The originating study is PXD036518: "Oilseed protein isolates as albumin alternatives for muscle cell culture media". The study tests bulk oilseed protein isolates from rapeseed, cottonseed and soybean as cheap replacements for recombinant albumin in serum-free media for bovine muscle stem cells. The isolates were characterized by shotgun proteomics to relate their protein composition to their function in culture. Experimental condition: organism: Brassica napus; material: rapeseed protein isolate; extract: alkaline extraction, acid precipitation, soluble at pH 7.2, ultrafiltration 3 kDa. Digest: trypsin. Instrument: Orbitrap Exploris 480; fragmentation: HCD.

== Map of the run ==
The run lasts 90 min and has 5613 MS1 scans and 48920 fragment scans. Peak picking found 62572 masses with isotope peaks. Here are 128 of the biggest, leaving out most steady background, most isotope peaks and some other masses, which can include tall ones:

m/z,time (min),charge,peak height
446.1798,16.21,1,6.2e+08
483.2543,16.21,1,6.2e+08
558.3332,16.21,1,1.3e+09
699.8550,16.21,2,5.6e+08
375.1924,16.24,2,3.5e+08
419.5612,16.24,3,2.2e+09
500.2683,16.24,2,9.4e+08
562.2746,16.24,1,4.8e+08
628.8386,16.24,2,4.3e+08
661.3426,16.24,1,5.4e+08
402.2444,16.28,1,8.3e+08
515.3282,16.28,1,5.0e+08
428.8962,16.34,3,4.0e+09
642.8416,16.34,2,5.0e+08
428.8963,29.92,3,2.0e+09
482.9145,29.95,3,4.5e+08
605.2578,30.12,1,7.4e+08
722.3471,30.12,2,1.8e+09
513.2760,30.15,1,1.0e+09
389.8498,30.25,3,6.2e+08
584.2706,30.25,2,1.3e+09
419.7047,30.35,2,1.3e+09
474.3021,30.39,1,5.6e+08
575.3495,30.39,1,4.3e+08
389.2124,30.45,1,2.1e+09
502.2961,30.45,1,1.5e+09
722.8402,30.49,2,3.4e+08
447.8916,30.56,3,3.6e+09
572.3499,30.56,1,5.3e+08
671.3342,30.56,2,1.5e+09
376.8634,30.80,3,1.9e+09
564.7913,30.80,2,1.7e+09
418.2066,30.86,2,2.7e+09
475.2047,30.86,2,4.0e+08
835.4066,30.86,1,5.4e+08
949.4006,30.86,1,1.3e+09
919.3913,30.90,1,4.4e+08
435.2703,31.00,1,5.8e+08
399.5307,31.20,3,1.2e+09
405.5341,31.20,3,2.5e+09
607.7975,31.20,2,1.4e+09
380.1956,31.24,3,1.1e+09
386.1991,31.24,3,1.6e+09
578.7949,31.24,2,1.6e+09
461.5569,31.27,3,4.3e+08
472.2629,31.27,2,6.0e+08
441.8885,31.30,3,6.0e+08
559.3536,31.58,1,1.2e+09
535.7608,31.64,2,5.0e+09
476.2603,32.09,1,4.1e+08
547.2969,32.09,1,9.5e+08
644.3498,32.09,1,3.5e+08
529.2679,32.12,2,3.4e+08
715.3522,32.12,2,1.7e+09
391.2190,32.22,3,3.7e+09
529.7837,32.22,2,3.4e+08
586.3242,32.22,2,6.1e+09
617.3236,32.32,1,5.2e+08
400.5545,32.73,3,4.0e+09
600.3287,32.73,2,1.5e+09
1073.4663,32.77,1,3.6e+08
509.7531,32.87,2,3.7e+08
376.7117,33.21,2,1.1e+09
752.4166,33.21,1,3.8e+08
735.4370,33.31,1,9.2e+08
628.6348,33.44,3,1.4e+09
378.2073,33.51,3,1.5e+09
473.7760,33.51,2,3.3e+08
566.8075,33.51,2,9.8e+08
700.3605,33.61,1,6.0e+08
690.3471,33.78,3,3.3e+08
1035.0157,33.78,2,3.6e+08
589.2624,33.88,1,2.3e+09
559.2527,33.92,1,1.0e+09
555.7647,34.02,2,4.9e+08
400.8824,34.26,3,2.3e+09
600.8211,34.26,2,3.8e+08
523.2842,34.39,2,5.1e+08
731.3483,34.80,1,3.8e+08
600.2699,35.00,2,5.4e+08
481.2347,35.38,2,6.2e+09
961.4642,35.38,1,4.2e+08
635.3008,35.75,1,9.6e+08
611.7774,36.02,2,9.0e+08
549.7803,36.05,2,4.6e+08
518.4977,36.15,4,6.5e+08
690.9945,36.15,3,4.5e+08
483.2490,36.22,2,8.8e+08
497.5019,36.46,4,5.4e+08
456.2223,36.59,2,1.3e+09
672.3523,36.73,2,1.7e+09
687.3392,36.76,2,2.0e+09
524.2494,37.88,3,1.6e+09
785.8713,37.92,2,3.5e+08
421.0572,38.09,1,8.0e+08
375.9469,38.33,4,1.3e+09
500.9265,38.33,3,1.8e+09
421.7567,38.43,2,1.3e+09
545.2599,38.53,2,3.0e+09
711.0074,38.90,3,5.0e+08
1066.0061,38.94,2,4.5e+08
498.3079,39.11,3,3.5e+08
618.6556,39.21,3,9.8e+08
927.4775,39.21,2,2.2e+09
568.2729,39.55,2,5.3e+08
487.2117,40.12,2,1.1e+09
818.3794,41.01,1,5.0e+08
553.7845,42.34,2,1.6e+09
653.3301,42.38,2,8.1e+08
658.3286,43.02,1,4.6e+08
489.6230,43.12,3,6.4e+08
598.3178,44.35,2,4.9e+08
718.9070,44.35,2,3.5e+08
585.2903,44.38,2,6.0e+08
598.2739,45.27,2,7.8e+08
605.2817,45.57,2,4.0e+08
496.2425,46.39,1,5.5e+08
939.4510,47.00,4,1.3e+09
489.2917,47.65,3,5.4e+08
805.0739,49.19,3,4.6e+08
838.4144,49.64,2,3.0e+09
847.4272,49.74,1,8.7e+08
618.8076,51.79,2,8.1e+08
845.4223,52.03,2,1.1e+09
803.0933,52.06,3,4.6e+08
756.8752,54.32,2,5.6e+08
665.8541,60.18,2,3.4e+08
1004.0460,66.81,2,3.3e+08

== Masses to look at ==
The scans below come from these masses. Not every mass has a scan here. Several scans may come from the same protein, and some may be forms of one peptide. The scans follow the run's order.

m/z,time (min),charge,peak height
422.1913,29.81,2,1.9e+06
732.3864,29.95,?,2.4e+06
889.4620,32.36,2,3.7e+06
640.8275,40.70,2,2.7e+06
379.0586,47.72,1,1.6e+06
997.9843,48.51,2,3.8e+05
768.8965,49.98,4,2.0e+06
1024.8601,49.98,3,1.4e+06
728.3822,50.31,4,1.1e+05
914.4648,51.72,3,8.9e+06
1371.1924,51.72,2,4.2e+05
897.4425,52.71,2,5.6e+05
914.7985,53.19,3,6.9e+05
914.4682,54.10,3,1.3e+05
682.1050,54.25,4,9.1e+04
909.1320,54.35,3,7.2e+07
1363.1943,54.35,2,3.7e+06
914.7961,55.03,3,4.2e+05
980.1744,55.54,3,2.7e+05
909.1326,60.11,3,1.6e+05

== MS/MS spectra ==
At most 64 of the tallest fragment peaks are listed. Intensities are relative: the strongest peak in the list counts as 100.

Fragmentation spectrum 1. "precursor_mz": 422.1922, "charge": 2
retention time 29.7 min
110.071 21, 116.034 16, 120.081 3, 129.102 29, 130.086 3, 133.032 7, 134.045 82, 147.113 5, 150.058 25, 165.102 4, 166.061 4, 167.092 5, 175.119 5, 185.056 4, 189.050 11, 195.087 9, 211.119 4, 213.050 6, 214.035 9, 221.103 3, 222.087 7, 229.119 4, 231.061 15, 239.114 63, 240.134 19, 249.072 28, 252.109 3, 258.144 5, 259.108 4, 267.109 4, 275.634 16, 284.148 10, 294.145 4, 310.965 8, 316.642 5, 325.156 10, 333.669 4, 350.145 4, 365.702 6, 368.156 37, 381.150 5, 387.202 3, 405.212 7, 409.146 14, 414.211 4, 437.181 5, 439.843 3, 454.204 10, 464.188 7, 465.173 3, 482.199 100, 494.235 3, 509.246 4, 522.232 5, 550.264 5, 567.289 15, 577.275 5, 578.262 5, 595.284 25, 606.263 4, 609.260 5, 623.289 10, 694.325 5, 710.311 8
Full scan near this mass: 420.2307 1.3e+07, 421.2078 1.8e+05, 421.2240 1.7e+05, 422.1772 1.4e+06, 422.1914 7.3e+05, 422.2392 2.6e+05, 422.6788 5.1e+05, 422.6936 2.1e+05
Shortlist:
- GSIHNNAM	low, 45%
- something else	low, 55%
Source protein: Cruciferin CRU4 (CRU4, P33522), if the peptide is right
Fragment ions: 150.058 (y(1)); 258.144 (b(3)); 509.246 (b(5)); 623.289 (b(6)); 694.325 (b(7)); 240.134 (b(3)-H2O); 606.263 (b(6)-NH3); 110.071 (H immonium)

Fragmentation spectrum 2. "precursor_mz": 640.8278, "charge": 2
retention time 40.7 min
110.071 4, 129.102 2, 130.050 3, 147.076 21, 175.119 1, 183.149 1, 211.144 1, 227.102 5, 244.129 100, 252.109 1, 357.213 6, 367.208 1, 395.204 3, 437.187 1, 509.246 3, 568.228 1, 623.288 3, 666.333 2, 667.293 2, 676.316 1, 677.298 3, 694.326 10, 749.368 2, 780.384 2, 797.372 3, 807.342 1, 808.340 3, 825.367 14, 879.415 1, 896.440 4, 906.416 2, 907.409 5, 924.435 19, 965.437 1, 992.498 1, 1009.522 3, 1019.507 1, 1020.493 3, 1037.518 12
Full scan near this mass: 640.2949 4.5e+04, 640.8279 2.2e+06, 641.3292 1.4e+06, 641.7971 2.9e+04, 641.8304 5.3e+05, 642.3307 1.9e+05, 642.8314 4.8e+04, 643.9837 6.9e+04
Shortlist:
- GSIHNNAMVLPQ	very high, 99%
Source protein: Cruciferin CRU4 (CRU4, P33522)
Fragment ions: 147.076 (y(1)); 244.129 (y(2)); 357.213 (y(3)); 395.204 (b(4)); 509.246 (b(5)); 623.288 (b(6)); 694.326 (b(7)); 825.367 (b(8)); 924.435 (b(9)); 1037.518 (b(10)); 130.050 (y(1)-NH3); 227.102 (y(2)-NH3); 676.316 (b(7)-H2O); 677.298 (b(7)-NH3); 808.340 (b(8)-NH3); 906.416 (b(9)-H2O); 907.409 (b(9)-NH3); 1019.507 (b(10)-H2O); 1020.493 (b(10)-NH3); 367.208 (a(4)); 666.333 (a(7)); 797.372 (a(8)); 896.440 (a(9)); 1009.522 (a(10)); 183.149 (internal-LP-CO); 211.144 (internal-LP); 252.109 (internal-HN); 437.187 (internal-HNNA); 110.071 (H immonium)

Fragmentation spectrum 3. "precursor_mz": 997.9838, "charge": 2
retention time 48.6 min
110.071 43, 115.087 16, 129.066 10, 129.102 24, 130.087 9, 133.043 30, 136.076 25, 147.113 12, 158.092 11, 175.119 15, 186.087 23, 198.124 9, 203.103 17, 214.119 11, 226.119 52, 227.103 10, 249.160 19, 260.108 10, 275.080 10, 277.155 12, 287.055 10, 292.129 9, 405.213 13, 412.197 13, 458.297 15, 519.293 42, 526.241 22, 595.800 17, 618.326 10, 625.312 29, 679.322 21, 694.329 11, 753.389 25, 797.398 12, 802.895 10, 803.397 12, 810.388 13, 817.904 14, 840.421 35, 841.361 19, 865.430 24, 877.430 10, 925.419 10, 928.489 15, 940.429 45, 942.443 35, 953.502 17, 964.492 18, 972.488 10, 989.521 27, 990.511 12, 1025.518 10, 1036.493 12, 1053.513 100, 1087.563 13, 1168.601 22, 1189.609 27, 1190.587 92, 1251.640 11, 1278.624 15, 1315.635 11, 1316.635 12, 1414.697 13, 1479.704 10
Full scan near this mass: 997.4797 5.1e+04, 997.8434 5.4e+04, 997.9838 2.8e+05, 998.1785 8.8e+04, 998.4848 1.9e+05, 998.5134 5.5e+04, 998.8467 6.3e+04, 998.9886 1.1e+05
Shortlist:
- GSIHNNAM[Oxidation]VLPQWNVNAN	moderate, 75%
- something else	very low, 25%
Source protein: Cruciferin CRU4 (CRU4, P33522), if the peptide is right
Fragment ions: 942.443 (y(8)); 694.329 (b(7)); 841.361 (b(8)); 940.429 (b(9)); 1053.513 (b(10)); 1278.624 (b(12)); 186.087 (y(2)-H2O); 925.419 (y(8)-NH3); 989.521 (b(10)-CH4SO); 1036.493 (b(10)-NH3); 1025.518 (a(10)); 412.197 (internal-PQW); 526.241 (internal-PQWN); 625.312 (internal-PQWNV); 110.071 (H immonium)

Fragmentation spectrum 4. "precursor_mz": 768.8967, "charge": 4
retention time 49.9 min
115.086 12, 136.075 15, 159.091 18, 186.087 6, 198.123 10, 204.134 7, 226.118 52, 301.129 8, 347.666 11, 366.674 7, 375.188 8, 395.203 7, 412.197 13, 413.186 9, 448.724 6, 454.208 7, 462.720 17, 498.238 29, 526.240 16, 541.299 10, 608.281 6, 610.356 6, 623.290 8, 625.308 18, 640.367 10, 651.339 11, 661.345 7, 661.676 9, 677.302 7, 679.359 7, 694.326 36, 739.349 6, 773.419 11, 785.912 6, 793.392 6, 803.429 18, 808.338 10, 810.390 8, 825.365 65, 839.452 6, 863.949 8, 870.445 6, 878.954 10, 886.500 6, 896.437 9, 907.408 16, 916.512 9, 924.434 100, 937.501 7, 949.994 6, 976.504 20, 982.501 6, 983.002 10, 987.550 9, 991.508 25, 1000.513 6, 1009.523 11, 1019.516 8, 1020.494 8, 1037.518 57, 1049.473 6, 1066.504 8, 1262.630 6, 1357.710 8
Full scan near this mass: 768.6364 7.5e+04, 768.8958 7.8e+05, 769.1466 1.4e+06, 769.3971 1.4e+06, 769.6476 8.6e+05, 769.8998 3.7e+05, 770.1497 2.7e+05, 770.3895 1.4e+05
Shortlist:
- GSIHNNAMVLPQWNVNANAALYVTK[Hex]GK	very low, 35%
- something else	moderate, 65%
Source protein: Cruciferin CRU4 (CRU4, P33522), if the peptide is right
Fragment ions: 204.134 (y(2)); 395.203 (b(4)); 623.290 (b(6)); 694.326 (b(7)); 347.666 (b(7)(2+)); 825.365 (b(8)); 413.186 (b(8)(2+)); 924.434 (b(9)); 462.720 (b(9)(2+)); 1037.518 (b(10)); 1262.630 (b(12)); 839.452 (y(6)-H2O); 1009.523 (y(17)-H2O(2+)); 677.302 (b(7)-NH3); 808.338 (b(8)-NH3); 907.408 (b(9)-NH3); 454.208 (b(9)-NH3(2+)); 1019.516 (b(10)-H2O); 1020.494 (b(10)-NH3); 896.437 (a(9)); 186.087 (internal-NA); 198.123 (internal-PQ-CO); 226.118 (internal-PQ); 301.129 (internal-WN); 412.197 (internal-PQW); 526.240 (internal-PQWN); 625.308 (internal-PQWNV); 739.349 (internal-PQWNVN); 136.075 (Y immonium); 159.091 (W immonium)

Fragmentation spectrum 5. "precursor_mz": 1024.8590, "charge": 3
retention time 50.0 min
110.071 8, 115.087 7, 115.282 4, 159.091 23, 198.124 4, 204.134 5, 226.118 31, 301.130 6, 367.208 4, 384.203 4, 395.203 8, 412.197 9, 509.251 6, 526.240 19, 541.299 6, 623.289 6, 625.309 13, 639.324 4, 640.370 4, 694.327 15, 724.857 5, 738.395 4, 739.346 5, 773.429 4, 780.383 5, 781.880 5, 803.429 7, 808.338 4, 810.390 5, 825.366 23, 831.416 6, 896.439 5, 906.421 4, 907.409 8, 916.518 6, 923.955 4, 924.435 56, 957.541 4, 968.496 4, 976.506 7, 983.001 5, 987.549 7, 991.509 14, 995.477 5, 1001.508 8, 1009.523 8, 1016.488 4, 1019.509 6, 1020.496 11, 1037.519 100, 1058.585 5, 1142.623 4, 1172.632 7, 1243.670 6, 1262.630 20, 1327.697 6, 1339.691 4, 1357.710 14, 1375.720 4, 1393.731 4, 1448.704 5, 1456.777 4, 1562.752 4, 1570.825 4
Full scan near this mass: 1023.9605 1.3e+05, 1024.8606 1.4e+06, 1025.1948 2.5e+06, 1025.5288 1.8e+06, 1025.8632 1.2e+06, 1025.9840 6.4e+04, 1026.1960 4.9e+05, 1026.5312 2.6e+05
Relative to scan 2, the neutral mass is about 1791.91 Da heavier. Recurring here: that scan's b(4), b(5), b(6), b(7), b(8), b(9) and b(10).
Shortlist:
- GSIHNNAMVLPQWNVNANAALYVTK[Hex]GK	moderate, 80%
- something else	very low, 20%
Source protein: Cruciferin CRU4 (CRU4, P33522), if the peptide is right
Fragment ions: 204.134 (y(2)); 1339.691 (y(23)(2+)); 395.203 (b(4)); 509.251 (b(5)); 623.289 (b(6)); 694.327 (b(7)); 825.366 (b(8)); 924.435 (b(9)); 1037.519 (b(10)); 1262.630 (b(12)); 1448.704 (b(13)); 724.857 (b(13)(2+)); 1562.752 (b(14)); 781.880 (b(14)(2+)); 831.416 (b(15)(2+)); 923.955 (b(17)(2+)); 1016.488 (b(19)(2+)); 1393.731 (y(12)-H2O); 1009.523 (y(17)-H2O(2+)); 808.338 (b(8)-NH3); 906.421 (b(9)-H2O); 907.409 (b(9)-NH3); 1019.509 (b(10)-H2O); 1020.496 (b(10)-NH3); 367.208 (a(4)); 896.439 (a(9)); 198.124 (internal-PQ-CO); 226.118 (internal-PQ); 301.130 (internal-WN); 412.197 (internal-PQW); 526.240 (internal-PQWN); 625.309 (internal-PQWNV); 110.071 (H immonium); 159.091 (W immonium)

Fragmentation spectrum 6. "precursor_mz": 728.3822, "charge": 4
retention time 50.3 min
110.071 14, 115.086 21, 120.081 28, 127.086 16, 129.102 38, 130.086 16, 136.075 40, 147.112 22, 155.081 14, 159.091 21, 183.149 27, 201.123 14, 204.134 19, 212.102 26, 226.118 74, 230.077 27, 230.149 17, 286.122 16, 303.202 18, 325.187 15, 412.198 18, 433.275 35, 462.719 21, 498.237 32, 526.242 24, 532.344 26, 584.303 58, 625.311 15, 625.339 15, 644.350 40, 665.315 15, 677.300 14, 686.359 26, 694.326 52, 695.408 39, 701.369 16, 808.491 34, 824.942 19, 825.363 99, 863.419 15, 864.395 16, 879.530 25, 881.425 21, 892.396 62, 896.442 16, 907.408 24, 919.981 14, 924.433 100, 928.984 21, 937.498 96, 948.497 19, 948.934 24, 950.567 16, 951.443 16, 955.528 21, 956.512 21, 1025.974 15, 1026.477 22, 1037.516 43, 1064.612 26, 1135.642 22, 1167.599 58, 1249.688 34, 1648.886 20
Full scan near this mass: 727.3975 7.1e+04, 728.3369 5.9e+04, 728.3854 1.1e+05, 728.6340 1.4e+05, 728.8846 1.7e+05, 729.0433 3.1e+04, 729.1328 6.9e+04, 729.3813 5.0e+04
Compared with scan 2, this peptide measures about 1629.86 Da heavier. The peaks in common include that scan's b(7), b(8), b(9) and b(10).
Shortlist:
- GSIHNNAMVLPQWNVNANAALYVTKGK	very high, 99%
Source protein: Cruciferin CRU4 (CRU4, P33522)
Fragment ions: 147.112 (y(1)); 204.134 (y(2)); 433.275 (y(4)); 532.344 (y(5)); 695.408 (y(6)); 808.491 (y(7)); 879.530 (y(8)); 950.567 (y(9)); 1064.612 (y(10)); 1135.642 (y(11)); 1249.688 (y(12)); 1648.886 (y(15)); 824.942 (y(15)(2+)); 937.498 (y(17)(2+)); 694.326 (b(7)); 825.363 (b(8)); 924.433 (b(9)); 462.719 (b(9)(2+)); 1037.516 (b(10)); 129.102 (y(1)-H2O); 130.086 (y(1)-NH3); 928.984 (y(17)-NH3(2+)); 677.300 (b(7)-NH3); 907.408 (b(9)-NH3); 230.149 (a(3)); 896.442 (a(9)); 201.123 (internal-SI); 226.118 (internal-PQ); 412.198 (internal-PQW); 526.242 (internal-PQWN); 625.311 (internal-PQWNV); 110.071 (H immonium); 136.075 (Y immonium); 159.091 (W immonium)

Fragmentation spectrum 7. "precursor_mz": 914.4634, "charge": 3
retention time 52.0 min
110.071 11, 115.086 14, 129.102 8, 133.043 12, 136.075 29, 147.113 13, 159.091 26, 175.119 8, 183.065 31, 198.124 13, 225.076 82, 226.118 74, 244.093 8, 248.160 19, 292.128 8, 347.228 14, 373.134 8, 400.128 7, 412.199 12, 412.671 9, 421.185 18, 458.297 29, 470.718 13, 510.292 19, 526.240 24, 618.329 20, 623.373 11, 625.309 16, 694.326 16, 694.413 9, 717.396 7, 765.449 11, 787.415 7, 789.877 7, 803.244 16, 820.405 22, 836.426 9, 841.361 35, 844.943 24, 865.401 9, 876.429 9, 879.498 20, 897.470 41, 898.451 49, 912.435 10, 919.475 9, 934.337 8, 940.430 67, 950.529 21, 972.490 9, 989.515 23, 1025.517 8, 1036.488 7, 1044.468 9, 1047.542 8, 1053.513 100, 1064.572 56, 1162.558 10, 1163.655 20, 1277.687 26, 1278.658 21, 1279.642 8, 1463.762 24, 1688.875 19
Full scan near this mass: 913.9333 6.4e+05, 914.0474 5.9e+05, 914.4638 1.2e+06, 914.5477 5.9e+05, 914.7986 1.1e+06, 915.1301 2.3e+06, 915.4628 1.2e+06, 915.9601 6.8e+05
Shortlist:
- GSIHNNAM[Oxidation]VLPQWNVNANAALYVTK	very high, 99%
Source protein: Cruciferin CRU4 (CRU4, P33522)
Fragment ions: 147.113 (y(1)); 248.160 (y(2)); 347.228 (y(3)); 510.292 (y(4)); 623.373 (y(5)); 694.413 (y(6)); 765.449 (y(7)); 879.498 (y(8)); 950.529 (y(9)); 1064.572 (y(10)); 1277.687 (y(12)); 1463.762 (y(13)); 1688.875 (y(15)); 844.943 (y(15)(2+)); 694.326 (b(7)); 841.361 (b(8)); 421.185 (b(8)(2+)); 940.430 (b(9)); 470.718 (b(9)(2+)); 1053.513 (b(10)); 789.877 (b(14)(2+)); 129.102 (y(1)-H2O); 1047.542 (y(10)-NH3); 787.415 (y(14)-H2O(2+)); 836.426 (y(15)-NH3(2+)); 412.671 (b(8)-NH3(2+)); 876.429 (b(9)-CH4SO); 989.515 (b(10)-CH4SO); 1036.488 (b(10)-NH3); 912.435 (a(9)); 1025.517 (a(10)); 198.124 (internal-PQ-CO); 226.118 (internal-PQ); 412.199 (internal-PQW); 526.240 (internal-PQWN); 625.309 (internal-PQWNV); 110.071 (H immonium); 136.075 (Y immonium); 159.091 (W immonium)

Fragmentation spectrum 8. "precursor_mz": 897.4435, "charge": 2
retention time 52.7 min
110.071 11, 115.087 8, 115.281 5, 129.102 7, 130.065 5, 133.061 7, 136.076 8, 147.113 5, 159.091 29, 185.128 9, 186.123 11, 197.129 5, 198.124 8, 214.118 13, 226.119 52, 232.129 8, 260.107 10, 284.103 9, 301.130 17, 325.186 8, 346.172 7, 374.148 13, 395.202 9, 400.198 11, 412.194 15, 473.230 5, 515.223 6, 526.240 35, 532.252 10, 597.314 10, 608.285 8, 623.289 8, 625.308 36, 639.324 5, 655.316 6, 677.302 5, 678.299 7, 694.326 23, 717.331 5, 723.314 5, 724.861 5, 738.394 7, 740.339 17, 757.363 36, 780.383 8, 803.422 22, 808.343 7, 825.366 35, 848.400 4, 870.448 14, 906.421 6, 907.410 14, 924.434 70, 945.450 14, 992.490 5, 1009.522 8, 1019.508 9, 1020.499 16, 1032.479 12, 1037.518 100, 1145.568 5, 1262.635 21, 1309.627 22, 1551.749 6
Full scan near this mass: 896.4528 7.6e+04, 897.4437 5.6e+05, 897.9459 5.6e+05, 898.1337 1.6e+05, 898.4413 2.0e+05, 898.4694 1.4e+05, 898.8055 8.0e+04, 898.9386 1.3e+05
Compared with scan 2, the neutral mass is about 513.23 Da heavier. The peaks in common include scan 2's b(4), b(6), b(7), b(8), b(9) and b(10). Shifted by that mass: scan 2's y(2) to 757.363 (y(6) here), y(3) to 870.448 (y(7) here).
Shortlist:
- GSIHNNAMVLPQWNVN	very high, 99%
Source protein: Cruciferin CRU4 (CRU4, P33522)
Fragment ions: 133.061 (y(1)); 232.129 (y(2)); 346.172 (y(3)); 532.252 (y(4)); 757.363 (y(6)); 870.448 (y(7)); 395.202 (b(4)); 623.289 (b(6)); 694.326 (b(7)); 825.366 (b(8)); 924.434 (b(9)); 1037.518 (b(10)); 1262.635 (b(12)); 724.861 (b(13)(2+)); 214.118 (y(2)-H2O); 515.223 (y(4)-NH3); 740.339 (y(6)-NH3); 677.302 (b(7)-NH3); 808.343 (b(8)-NH3); 906.421 (b(9)-H2O); 907.410 (b(9)-NH3); 1019.508 (b(10)-H2O); 1020.499 (b(10)-NH3); 1009.522 (a(10)); 198.124 (internal-PQ-CO); 226.119 (internal-PQ); 301.130 (internal-WN); 400.198 (internal-WNV); 526.240 (internal-PQWN); 625.308 (internal-PQWNV); 110.071 (H immonium); 159.091 (W immonium)

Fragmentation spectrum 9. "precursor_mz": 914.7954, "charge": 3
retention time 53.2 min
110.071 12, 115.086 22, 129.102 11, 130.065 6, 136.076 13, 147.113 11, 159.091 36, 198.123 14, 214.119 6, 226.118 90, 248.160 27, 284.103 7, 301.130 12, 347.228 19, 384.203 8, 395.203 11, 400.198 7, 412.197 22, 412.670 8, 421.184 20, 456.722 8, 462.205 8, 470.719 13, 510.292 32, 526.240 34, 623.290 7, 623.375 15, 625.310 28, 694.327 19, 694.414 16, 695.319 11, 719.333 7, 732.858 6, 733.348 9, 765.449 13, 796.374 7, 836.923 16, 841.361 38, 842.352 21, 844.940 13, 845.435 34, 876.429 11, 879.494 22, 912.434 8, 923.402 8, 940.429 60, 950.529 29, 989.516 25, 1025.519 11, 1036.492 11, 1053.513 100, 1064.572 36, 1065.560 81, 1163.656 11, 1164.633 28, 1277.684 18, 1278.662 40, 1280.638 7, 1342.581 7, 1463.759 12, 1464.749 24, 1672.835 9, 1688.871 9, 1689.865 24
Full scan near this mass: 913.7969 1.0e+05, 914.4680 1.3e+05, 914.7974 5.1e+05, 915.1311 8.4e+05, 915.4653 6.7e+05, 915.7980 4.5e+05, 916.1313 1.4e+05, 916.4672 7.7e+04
Against scan 7, the neutral mass is about 1.00 Da heavier. The peaks in common include that scan's y(2), y(3), y(4), y(5), y(6), y(7), y(8) and y(9). Shifted by that mass, divided by the ion's charge: that scan's y(10) to 1065.560, y(12) to 1278.662, y(13) to 1464.749, y(15) to 1689.865, y(15)(2+) to 845.435.
Shortlist:
- GSIHNNAM[Oxidation]VLPQWNVN[Deamidated]ANAALYVTK	low, 55%
- GSIHNNAM[Oxidation]VLPQWN[Deamidated]VNANAALYVTK	very low, 30%
- something else	very low, 15%
The peaks do not settle the modification site.
Source protein: Cruciferin CRU4 (CRU4, P33522)
Fragment ions for the leading candidate: 147.113 (y(1)); 248.160 (y(2)); 347.228 (y(3)); 510.292 (y(4)); 623.375 (y(5)); 694.414 (y(6)); 765.449 (y(7)); 879.494 (y(8)); 950.529 (y(9)); 1065.560 (y(10)); 1164.633 (y(11)); 1278.662 (y(12)); 1464.749 (y(13)); 1689.865 (y(15)); 845.435 (y(15)(2+)); 395.203 (b(4)); 623.290 (b(6)); 694.327 (b(7)); 841.361 (b(8)); 421.184 (b(8)(2+)); 940.429 (b(9)); 470.719 (b(9)(2+)); 1053.513 (b(10)); 732.858 (b(13)(2+)); 129.102 (y(1)-H2O); 1672.835 (y(15)-NH3); 836.923 (y(15)-NH3(2+)); 412.670 (b(8)-NH3(2+)); 876.429 (b(9)-CH4SO); 923.402 (b(9)-NH3); 462.205 (b(9)-NH3(2+)); 989.516 (b(10)-CH4SO); 1036.492 (b(10)-NH3); 912.434 (a(9)); 1025.519 (a(10)); 198.123 (internal-PQ-CO); 214.119 (internal-NV); 226.118 (internal-PQ); 301.130 (internal-WN); 400.198 (internal-WNV); 412.197 (internal-PQW); 526.240 (internal-PQWN); 625.310 (internal-PQWNV); 110.071 (H immonium); 136.076 (Y immonium); 159.091 (W immonium)

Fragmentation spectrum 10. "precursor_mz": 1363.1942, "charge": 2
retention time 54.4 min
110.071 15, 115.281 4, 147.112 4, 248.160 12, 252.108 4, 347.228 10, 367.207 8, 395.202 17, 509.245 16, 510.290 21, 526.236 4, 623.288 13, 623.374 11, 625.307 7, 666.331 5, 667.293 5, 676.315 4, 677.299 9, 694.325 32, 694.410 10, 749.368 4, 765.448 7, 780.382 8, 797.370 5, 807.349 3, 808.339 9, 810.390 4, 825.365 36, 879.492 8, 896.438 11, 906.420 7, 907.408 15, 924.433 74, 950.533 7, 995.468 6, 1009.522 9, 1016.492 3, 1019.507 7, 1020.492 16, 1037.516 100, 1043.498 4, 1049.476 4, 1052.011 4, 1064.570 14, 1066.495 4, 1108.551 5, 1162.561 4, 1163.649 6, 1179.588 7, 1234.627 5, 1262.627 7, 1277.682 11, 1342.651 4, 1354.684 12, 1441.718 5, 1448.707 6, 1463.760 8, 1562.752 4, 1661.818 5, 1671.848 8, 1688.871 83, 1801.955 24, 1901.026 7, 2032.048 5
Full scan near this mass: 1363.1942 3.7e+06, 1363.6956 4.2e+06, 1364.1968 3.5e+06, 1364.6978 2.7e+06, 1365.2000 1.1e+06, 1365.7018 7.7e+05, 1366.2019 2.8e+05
Compared with scan 7, this peptide measures about 15.99 Da lighter. Recurring here: that scan's y(6), y(7), y(8), y(9), y(10), y(12), y(13) and y(15). Moved by the same mass: scan 7's b(8) to 825.365, b(9) to 924.433, b(10) to 1037.516.
Shortlist:
- GSIHNNAMVLPQWNVNANAALYVTK	very high, 99%
Source protein: Cruciferin CRU4 (CRU4, P33522)
Fragment ions: 147.112 (y(1)); 248.160 (y(2)); 347.228 (y(3)); 510.290 (y(4)); 623.374 (y(5)); 694.410 (y(6)); 765.448 (y(7)); 879.492 (y(8)); 950.533 (y(9)); 1064.570 (y(10)); 1163.649 (y(11)); 1277.682 (y(12)); 1463.760 (y(13)); 1688.871 (y(15)); 1801.955 (y(16)); 1901.026 (y(17)); 2032.048 (y(18)); 1234.627 (y(22)(2+)); 395.202 (b(4)); 509.245 (b(5)); 623.288 (b(6)); 694.325 (b(7)); 825.365 (b(8)); 924.433 (b(9)); 1037.516 (b(10)); 1262.627 (b(12)); 1448.707 (b(13)); 1562.752 (b(14)); 1661.818 (b(15)); 1016.492 (b(19)(2+)); 1052.011 (b(20)(2+)); 1108.551 (b(21)(2+)); 1671.848 (y(15)-NH3); 676.315 (b(7)-H2O); 677.299 (b(7)-NH3); 807.349 (b(8)-H2O); 808.339 (b(8)-NH3); 906.420 (b(9)-H2O); 907.408 (b(9)-NH3); 1019.507 (b(10)-H2O); 1020.492 (b(10)-NH3); 1043.498 (b(20)-NH3(2+)); 367.207 (a(4)); 666.331 (a(7)); 797.370 (a(8)); 896.438 (a(9)); 1009.522 (a(10)); 1354.684 (precursor-NH3(2+)); 252.108 (internal-HN); 526.236 (internal-PQWN); 625.307 (internal-PQWNV); 110.071 (H immonium)

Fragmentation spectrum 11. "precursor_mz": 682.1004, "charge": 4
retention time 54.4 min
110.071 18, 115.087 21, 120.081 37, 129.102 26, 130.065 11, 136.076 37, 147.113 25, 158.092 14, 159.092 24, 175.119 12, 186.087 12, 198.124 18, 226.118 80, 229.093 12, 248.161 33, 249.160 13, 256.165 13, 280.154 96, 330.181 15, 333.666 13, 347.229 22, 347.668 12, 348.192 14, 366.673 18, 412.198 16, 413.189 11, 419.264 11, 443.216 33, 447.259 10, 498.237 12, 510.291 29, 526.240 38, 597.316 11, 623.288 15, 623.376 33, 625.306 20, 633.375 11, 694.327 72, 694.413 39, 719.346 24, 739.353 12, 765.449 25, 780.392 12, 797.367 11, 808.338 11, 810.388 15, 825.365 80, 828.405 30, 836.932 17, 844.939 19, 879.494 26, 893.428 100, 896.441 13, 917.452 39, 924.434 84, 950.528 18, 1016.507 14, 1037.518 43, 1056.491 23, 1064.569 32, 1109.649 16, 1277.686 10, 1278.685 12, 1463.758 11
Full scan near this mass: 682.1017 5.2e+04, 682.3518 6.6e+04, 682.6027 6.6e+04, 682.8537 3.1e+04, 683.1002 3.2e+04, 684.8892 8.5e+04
The same neutral mass as scan 10, at another charge and at about the same time. The peaks in common include scan 10's y(5), y(6), y(7), y(8), y(9), y(10), y(12) and y(13).
Shortlist:
- GSIHNNAMVLPQWNVNANAALYVTK	very high, 99%
Source protein: Cruciferin CRU4 (CRU4, P33522)
Fragment ions: 147.113 (y(1)); 248.161 (y(2)); 347.229 (y(3)); 510.291 (y(4)); 623.376 (y(5)); 694.413 (y(6)); 765.449 (y(7)); 879.494 (y(8)); 950.528 (y(9)); 1064.569 (y(10)); 1277.686 (y(12)); 1463.758 (y(13)); 844.939 (y(15)(2+)); 623.288 (b(6)); 694.327 (b(7)); 347.668 (b(7)(2+)); 825.365 (b(8)); 413.189 (b(8)(2+)); 924.434 (b(9)); 1037.518 (b(10)); 129.102 (y(1)-H2O); 808.338 (b(8)-NH3); 797.367 (a(8)); 896.441 (a(9)); 158.092 (internal-NA-CO); 186.087 (internal-NA); 198.124 (internal-PQ-CO); 226.118 (internal-PQ); 229.093 (internal-NN); 256.165 (internal-AAL); 348.192 (internal-ALY); 412.198 (internal-PQW); 447.259 (internal-ALYV); 526.240 (internal-PQWN); 625.306 (internal-PQWNV); 739.353 (internal-PQWNVN); 110.071 (H immonium); 136.076 (Y immonium); 159.092 (W immonium); 1278.685 (y(12) isotope)

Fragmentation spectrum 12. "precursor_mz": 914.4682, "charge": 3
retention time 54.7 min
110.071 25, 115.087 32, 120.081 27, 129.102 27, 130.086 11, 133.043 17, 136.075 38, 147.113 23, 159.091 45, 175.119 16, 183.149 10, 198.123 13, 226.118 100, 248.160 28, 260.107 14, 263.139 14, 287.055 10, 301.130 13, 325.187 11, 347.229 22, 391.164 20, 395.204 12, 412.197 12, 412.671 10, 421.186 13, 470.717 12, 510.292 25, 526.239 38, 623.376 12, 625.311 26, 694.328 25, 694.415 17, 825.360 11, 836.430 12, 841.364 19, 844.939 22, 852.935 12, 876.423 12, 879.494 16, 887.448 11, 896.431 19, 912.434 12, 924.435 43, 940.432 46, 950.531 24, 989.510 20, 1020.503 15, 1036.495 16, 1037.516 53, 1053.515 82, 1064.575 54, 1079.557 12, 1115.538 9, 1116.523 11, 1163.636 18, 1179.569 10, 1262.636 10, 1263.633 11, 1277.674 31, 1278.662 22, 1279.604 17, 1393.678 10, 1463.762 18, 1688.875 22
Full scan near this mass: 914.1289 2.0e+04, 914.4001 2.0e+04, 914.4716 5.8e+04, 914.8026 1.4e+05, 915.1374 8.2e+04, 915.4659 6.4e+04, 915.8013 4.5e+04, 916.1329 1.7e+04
The same precursor as scan 7, but 3 min later. Shared peaks include scan 7's y(6), y(8), y(9), y(10), y(12), y(13), y(15) and y(15)(2+).
Shortlist:
- GSIHNNAM[Oxidation]VLPQWNVNANAALYVTK	very high, 99%
Source protein: Cruciferin CRU4 (CRU4, P33522)
Fragment ions: 147.113 (y(1)); 248.160 (y(2)); 347.229 (y(3)); 510.292 (y(4)); 623.376 (y(5)); 694.415 (y(6)); 879.494 (y(8)); 950.531 (y(9)); 1064.575 (y(10)); 1163.636 (y(11)); 1277.674 (y(12)); 1463.762 (y(13)); 1688.875 (y(15)); 844.939 (y(15)(2+)); 395.204 (b(4)); 694.328 (b(7)); 841.364 (b(8)); 421.186 (b(8)(2+)); 940.432 (b(9)); 470.717 (b(9)(2+)); 1053.515 (b(10)); 896.431 (b(16)(2+)); 129.102 (y(1)-H2O); 130.086 (y(1)-NH3); 836.430 (y(15)-NH3(2+)); 412.671 (b(8)-NH3(2+)); 989.510 (b(10)-CH4SO); 1036.495 (b(10)-NH3); 912.434 (a(9)); 198.123 (internal-PQ-CO); 226.118 (internal-PQ); 263.139 (internal-YV); 301.130 (internal-WN); 412.197 (internal-PQW); 526.239 (internal-PQWN); 625.311 (internal-PQWNV); 110.071 (H immonium); 136.075 (Y immonium); 159.091 (W immonium)

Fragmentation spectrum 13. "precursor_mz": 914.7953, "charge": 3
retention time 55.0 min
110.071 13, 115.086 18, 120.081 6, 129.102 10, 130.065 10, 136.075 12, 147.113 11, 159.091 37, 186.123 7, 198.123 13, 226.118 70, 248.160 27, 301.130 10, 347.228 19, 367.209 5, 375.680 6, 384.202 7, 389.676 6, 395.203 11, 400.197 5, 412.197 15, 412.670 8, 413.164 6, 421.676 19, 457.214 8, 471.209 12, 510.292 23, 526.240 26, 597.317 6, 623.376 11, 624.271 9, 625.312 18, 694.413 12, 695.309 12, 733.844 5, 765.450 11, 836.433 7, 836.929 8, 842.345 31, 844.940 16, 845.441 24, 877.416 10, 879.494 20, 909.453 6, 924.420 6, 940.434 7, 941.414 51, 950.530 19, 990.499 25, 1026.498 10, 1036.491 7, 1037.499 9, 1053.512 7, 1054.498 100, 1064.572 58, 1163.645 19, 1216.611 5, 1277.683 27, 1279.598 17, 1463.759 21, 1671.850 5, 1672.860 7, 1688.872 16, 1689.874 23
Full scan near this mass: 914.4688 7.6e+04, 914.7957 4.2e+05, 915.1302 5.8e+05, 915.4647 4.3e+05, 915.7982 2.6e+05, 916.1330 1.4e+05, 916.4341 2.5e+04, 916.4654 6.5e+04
Relative to scan 12, the neutral mass is about 0.98 Da heavier. Recurring here: that scan's y(8), y(9), y(10), y(11), y(12), y(13), y(15) and y(15)(2+). Moved by the same mass, divided by the ion's charge: that scan's b(7) to 695.309, b(8) to 842.345, b(8)(2+) to 421.676, b(9) to 941.414, b(9)(2+) to 471.209.
Shortlist:
- GSIHNN[Deamidated]AM[Oxidation]VLPQWNVNANAALYVTK	low, 60%
- GSIHN[Deamidated]NAM[Oxidation]VLPQWNVNANAALYVTK	low, 40%
The peaks do not settle the modification site.
Source protein: Cruciferin CRU4 (CRU4, P33522)
Fragment ions for the leading candidate: 147.113 (y(1)); 248.160 (y(2)); 347.228 (y(3)); 510.292 (y(4)); 623.376 (y(5)); 694.413 (y(6)); 765.450 (y(7)); 879.494 (y(8)); 950.530 (y(9)); 1064.572 (y(10)); 1163.645 (y(11)); 1277.683 (y(12)); 1463.759 (y(13)); 1688.872 (y(15)); 844.940 (y(15)(2+)); 395.203 (b(4)); 624.271 (b(6)); 695.309 (b(7)); 842.345 (b(8)); 421.676 (b(8)(2+)); 941.414 (b(9)); 471.209 (b(9)(2+)); 1054.498 (b(10)); 1279.598 (b(12)); 129.102 (y(1)-H2O); 1671.850 (y(15)-NH3); 836.433 (y(15)-NH3(2+)); 412.670 (b(8)-H2O(2+)); 413.164 (b(8)-NH3(2+)); 877.416 (b(9)-CH4SO); 990.499 (b(10)-CH4SO); 1036.491 (b(10)-H2O); 367.209 (a(4)); 1026.498 (a(10)); 198.123 (internal-PQ-CO); 226.118 (internal-PQ); 301.130 (internal-WN); 400.197 (internal-WNV); 412.197 (internal-PQW); 526.240 (internal-PQWN); 625.312 (internal-PQWNV); 110.071 (H immonium); 136.075 (Y immonium); 159.091 (W immonium); 836.929 (y(15)-NH3(2+) isotope); 845.441 (y(15)(2+) isotope); 1672.860 (y(15)-NH3 isotope); 1689.874 (y(15) isotope)

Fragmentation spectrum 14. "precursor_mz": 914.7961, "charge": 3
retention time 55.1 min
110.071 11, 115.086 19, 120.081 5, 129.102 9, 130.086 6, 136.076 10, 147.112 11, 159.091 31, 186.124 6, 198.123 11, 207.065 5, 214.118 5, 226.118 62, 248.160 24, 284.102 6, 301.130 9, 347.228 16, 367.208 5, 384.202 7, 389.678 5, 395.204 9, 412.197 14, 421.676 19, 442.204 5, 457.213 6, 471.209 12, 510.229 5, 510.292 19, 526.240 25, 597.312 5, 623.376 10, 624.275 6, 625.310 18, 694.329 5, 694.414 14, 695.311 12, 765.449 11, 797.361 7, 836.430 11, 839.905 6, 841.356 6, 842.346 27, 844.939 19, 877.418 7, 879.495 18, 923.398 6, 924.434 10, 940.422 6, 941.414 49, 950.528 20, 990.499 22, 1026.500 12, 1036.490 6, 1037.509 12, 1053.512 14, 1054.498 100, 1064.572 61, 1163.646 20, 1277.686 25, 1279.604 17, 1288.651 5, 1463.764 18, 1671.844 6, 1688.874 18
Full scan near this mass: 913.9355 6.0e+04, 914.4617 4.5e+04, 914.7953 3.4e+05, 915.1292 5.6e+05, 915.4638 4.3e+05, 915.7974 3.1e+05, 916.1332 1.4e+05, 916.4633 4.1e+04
Compared with scan 12, the neutral mass is about 0.98 Da heavier. Recurring here: that scan's y(8), y(9), y(10), y(11), y(12), y(13), y(15) and y(15)(2+). Moved by the same mass, divided by the ion's charge: that scan's b(7) to 695.311, b(8) to 842.346, b(8)(2+) to 421.676, b(9) to 941.414, b(9)(2+) to 471.209.
Shortlist:
- GSIHN[Deamidated]NAM[Oxidation]VLPQWNVNANAALYVTK	high, 90%
- GSIHNN[Deamidated]AM[Oxidation]VLPQWNVNANAALYVTK	very low, 5%
The peaks do not settle the modification site.
Source protein: Cruciferin CRU4 (CRU4, P33522)
Fragment ions for the leading candidate: 147.112 (y(1)); 248.160 (y(2)); 347.228 (y(3)); 510.292 (y(4)); 623.376 (y(5)); 694.414 (y(6)); 765.449 (y(7)); 879.495 (y(8)); 950.528 (y(9)); 1064.572 (y(10)); 1163.646 (y(11)); 1277.686 (y(12)); 1463.764 (y(13)); 1688.874 (y(15)); 844.939 (y(15)(2+)); 395.204 (b(4)); 510.229 (b(5)); 624.275 (b(6)); 695.311 (b(7)); 842.346 (b(8)); 421.676 (b(8)(2+)); 941.414 (b(9)); 471.209 (b(9)(2+)); 1054.498 (b(10)); 1279.604 (b(12)); 839.905 (b(15)(2+)); 129.102 (y(1)-H2O); 130.086 (y(1)-NH3); 1671.844 (y(15)-NH3); 836.430 (y(15)-NH3(2+)); 877.418 (b(9)-CH4SO); 923.398 (b(9)-H2O); 990.499 (b(10)-CH4SO); 1036.490 (b(10)-H2O); 367.208 (a(4)); 1026.500 (a(10)); 186.124 (internal-NV-CO); 198.123 (internal-PQ-CO); 214.118 (internal-NV); 226.118 (internal-PQ); 301.130 (internal-WN); 412.197 (internal-PQW); 526.240 (internal-PQWN); 625.310 (internal-PQWNV); 110.071 (H immonium); 136.076 (Y immonium); 159.091 (W immonium)

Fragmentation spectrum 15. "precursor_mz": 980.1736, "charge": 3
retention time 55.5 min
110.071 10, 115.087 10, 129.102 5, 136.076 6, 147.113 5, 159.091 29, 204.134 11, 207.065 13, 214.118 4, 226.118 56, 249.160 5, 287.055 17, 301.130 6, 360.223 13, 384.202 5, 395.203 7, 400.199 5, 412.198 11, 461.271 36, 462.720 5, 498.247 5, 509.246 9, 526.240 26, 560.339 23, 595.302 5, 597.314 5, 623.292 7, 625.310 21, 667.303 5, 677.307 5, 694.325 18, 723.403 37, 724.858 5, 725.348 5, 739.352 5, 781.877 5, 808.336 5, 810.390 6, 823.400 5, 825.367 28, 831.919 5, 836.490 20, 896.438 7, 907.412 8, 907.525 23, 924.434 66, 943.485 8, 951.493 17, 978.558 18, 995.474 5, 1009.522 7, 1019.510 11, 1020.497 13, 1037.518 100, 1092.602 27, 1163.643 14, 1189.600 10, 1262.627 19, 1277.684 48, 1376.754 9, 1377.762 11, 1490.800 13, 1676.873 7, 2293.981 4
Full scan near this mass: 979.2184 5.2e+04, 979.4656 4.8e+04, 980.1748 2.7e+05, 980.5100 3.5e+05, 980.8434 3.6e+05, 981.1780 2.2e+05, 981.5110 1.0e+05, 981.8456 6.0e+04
Against scan 6, this peptide measures about 28.00 Da heavier. Shared peaks include that scan's b(7), b(8), b(9), b(9)(2+), b(10), y(1) and y(2). Shifted by that mass: scan 6's y(4) to 461.271, y(5) to 560.339, y(6) to 723.403, y(7) to 836.490, y(8) to 907.525.
Shortlist:
- GSIHNNAMVLPQWNVNANAALYVTK[Formyl]GK	high, 90%
Source protein: Cruciferin CRU4 (CRU4, P33522)
Fragment ions: 147.113 (y(1)); 204.134 (y(2)); 360.223 (y(3)); 461.271 (y(4)); 560.339 (y(5)); 723.403 (y(6)); 836.490 (y(7)); 907.525 (y(8)); 978.558 (y(9)); 1092.602 (y(10)); 1163.643 (y(11)); 1277.684 (y(12)); 1376.754 (y(13)); 1490.800 (y(14)); 1676.873 (y(15)); 951.493 (y(17)(2+)); 395.203 (b(4)); 509.246 (b(5)); 623.292 (b(6)); 694.325 (b(7)); 825.367 (b(8)); 924.434 (b(9)); 462.720 (b(9)(2+)); 1037.518 (b(10)); 1262.627 (b(12)); 724.858 (b(13)(2+)); 781.877 (b(14)(2+)); 129.102 (y(1)-H2O); 808.336 (b(8)-NH3); 907.412 (b(9)-NH3); 1019.510 (b(10)-H2O); 1020.497 (b(10)-NH3); 896.438 (a(9)); 1009.522 (a(10)); 214.118 (internal-NV); 226.118 (internal-PQ); 301.130 (internal-WN); 400.199 (internal-WNV); 412.198 (internal-PQW); 526.240 (internal-PQWN); 625.310 (internal-PQWNV); 739.352 (internal-PQWNVN); 110.071 (H immonium); 136.076 (Y immonium); 159.091 (W immonium); 1377.762 (y(13) isotope)

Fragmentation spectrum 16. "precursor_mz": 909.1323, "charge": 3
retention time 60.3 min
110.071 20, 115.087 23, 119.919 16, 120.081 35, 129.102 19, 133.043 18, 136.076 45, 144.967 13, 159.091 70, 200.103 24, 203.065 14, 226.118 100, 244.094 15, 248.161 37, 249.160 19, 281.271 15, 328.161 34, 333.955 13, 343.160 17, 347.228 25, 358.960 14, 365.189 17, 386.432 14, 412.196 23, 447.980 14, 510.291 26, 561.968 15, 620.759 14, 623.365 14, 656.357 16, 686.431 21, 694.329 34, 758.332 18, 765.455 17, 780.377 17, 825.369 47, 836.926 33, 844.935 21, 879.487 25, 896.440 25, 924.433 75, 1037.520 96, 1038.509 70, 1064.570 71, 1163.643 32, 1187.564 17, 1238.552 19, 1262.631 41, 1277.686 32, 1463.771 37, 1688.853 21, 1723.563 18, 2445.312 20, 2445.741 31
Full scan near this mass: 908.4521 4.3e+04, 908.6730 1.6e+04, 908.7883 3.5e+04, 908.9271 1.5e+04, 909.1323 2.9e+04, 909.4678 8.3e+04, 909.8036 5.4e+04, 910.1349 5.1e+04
Same neutral mass as scan 10, in a different charge state, but 6 min later. Shared peaks include that scan's y(5), y(7), y(8), y(10), y(11), y(12), y(13) and y(15).
Shortlist:
- GSIHNNAMVLPQWNVNANAALYVTK	very high, 99%
Source protein: Cruciferin CRU4 (CRU4, P33522)
Fragment ions: 248.161 (y(2)); 347.228 (y(3)); 510.291 (y(4)); 623.365 (y(5)); 765.455 (y(7)); 879.487 (y(8)); 1064.570 (y(10)); 1163.643 (y(11)); 1277.686 (y(12)); 1463.771 (y(13)); 1688.853 (y(15)); 844.935 (y(15)(2+)); 694.329 (b(7)); 825.369 (b(8)); 924.433 (b(9)); 1037.520 (b(10)); 1262.631 (b(12)); 129.102 (y(1)-H2O); 896.440 (a(9)); 226.118 (internal-PQ); 328.161 (internal-NVN); 412.196 (internal-PQW); 110.071 (H immonium); 136.076 (Y immonium); 159.091 (W immonium)

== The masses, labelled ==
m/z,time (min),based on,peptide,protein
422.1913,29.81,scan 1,GSIHNNAM (only a guess),"CRU4, if the peptide is right"
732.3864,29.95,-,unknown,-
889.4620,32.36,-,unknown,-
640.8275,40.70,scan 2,GSIHNNAMVLPQ,CRU4
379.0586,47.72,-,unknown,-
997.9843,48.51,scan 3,GSIHNNAM[Oxidation]VLPQWNVNAN (uncertain),"CRU4, if the peptide is right"
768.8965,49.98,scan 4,GSIHNNAMVLPQWNVNANAALYVTK[Hex]GK (only a guess),"CRU4, if the peptide is right"
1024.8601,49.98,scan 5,GSIHNNAMVLPQWNVNANAALYVTK[Hex]GK (uncertain),"CRU4, if the peptide is right"
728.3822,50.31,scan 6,GSIHNNAMVLPQWNVNANAALYVTKGK,CRU4
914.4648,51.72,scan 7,GSIHNNAM[Oxidation]VLPQWNVNANAALYVTK,CRU4
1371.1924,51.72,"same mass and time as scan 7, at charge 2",GSIHNNAM[Oxidation]VLPQWNVNANAALYVTK,CRU4
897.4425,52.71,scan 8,GSIHNNAMVLPQWNVN,CRU4
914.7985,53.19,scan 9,GSIHNNAM[Oxidation]VLPQWNVN[Deamidated]ANAALYVTK (site uncertain),CRU4
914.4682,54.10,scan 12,GSIHNNAM[Oxidation]VLPQWNVNANAALYVTK,CRU4
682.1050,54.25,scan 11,GSIHNNAMVLPQWNVNANAALYVTK,CRU4
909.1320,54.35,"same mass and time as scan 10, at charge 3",GSIHNNAMVLPQWNVNANAALYVTK,CRU4
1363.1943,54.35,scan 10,GSIHNNAMVLPQWNVNANAALYVTK,CRU4
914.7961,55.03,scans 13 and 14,GSIHN[Deamidated]NAM[Oxidation]VLPQWNVNANAALYVTK (site uncertain),CRU4
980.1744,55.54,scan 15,GSIHNNAMVLPQWNVNANAALYVTK[Formyl]GK,CRU4
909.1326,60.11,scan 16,GSIHNNAMVLPQWNVNANAALYVTK,CRU4

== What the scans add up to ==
- Scans 2, 6, 7, 8, 9, 10, 11, 12, 13, 14, 15 and 16: 4 peptides of Cruciferin CRU4 (CRU4, P33522). These scans cover residues 328-354 of its 465 residues. Scans 1, 3, 4 and 5 may belong here too.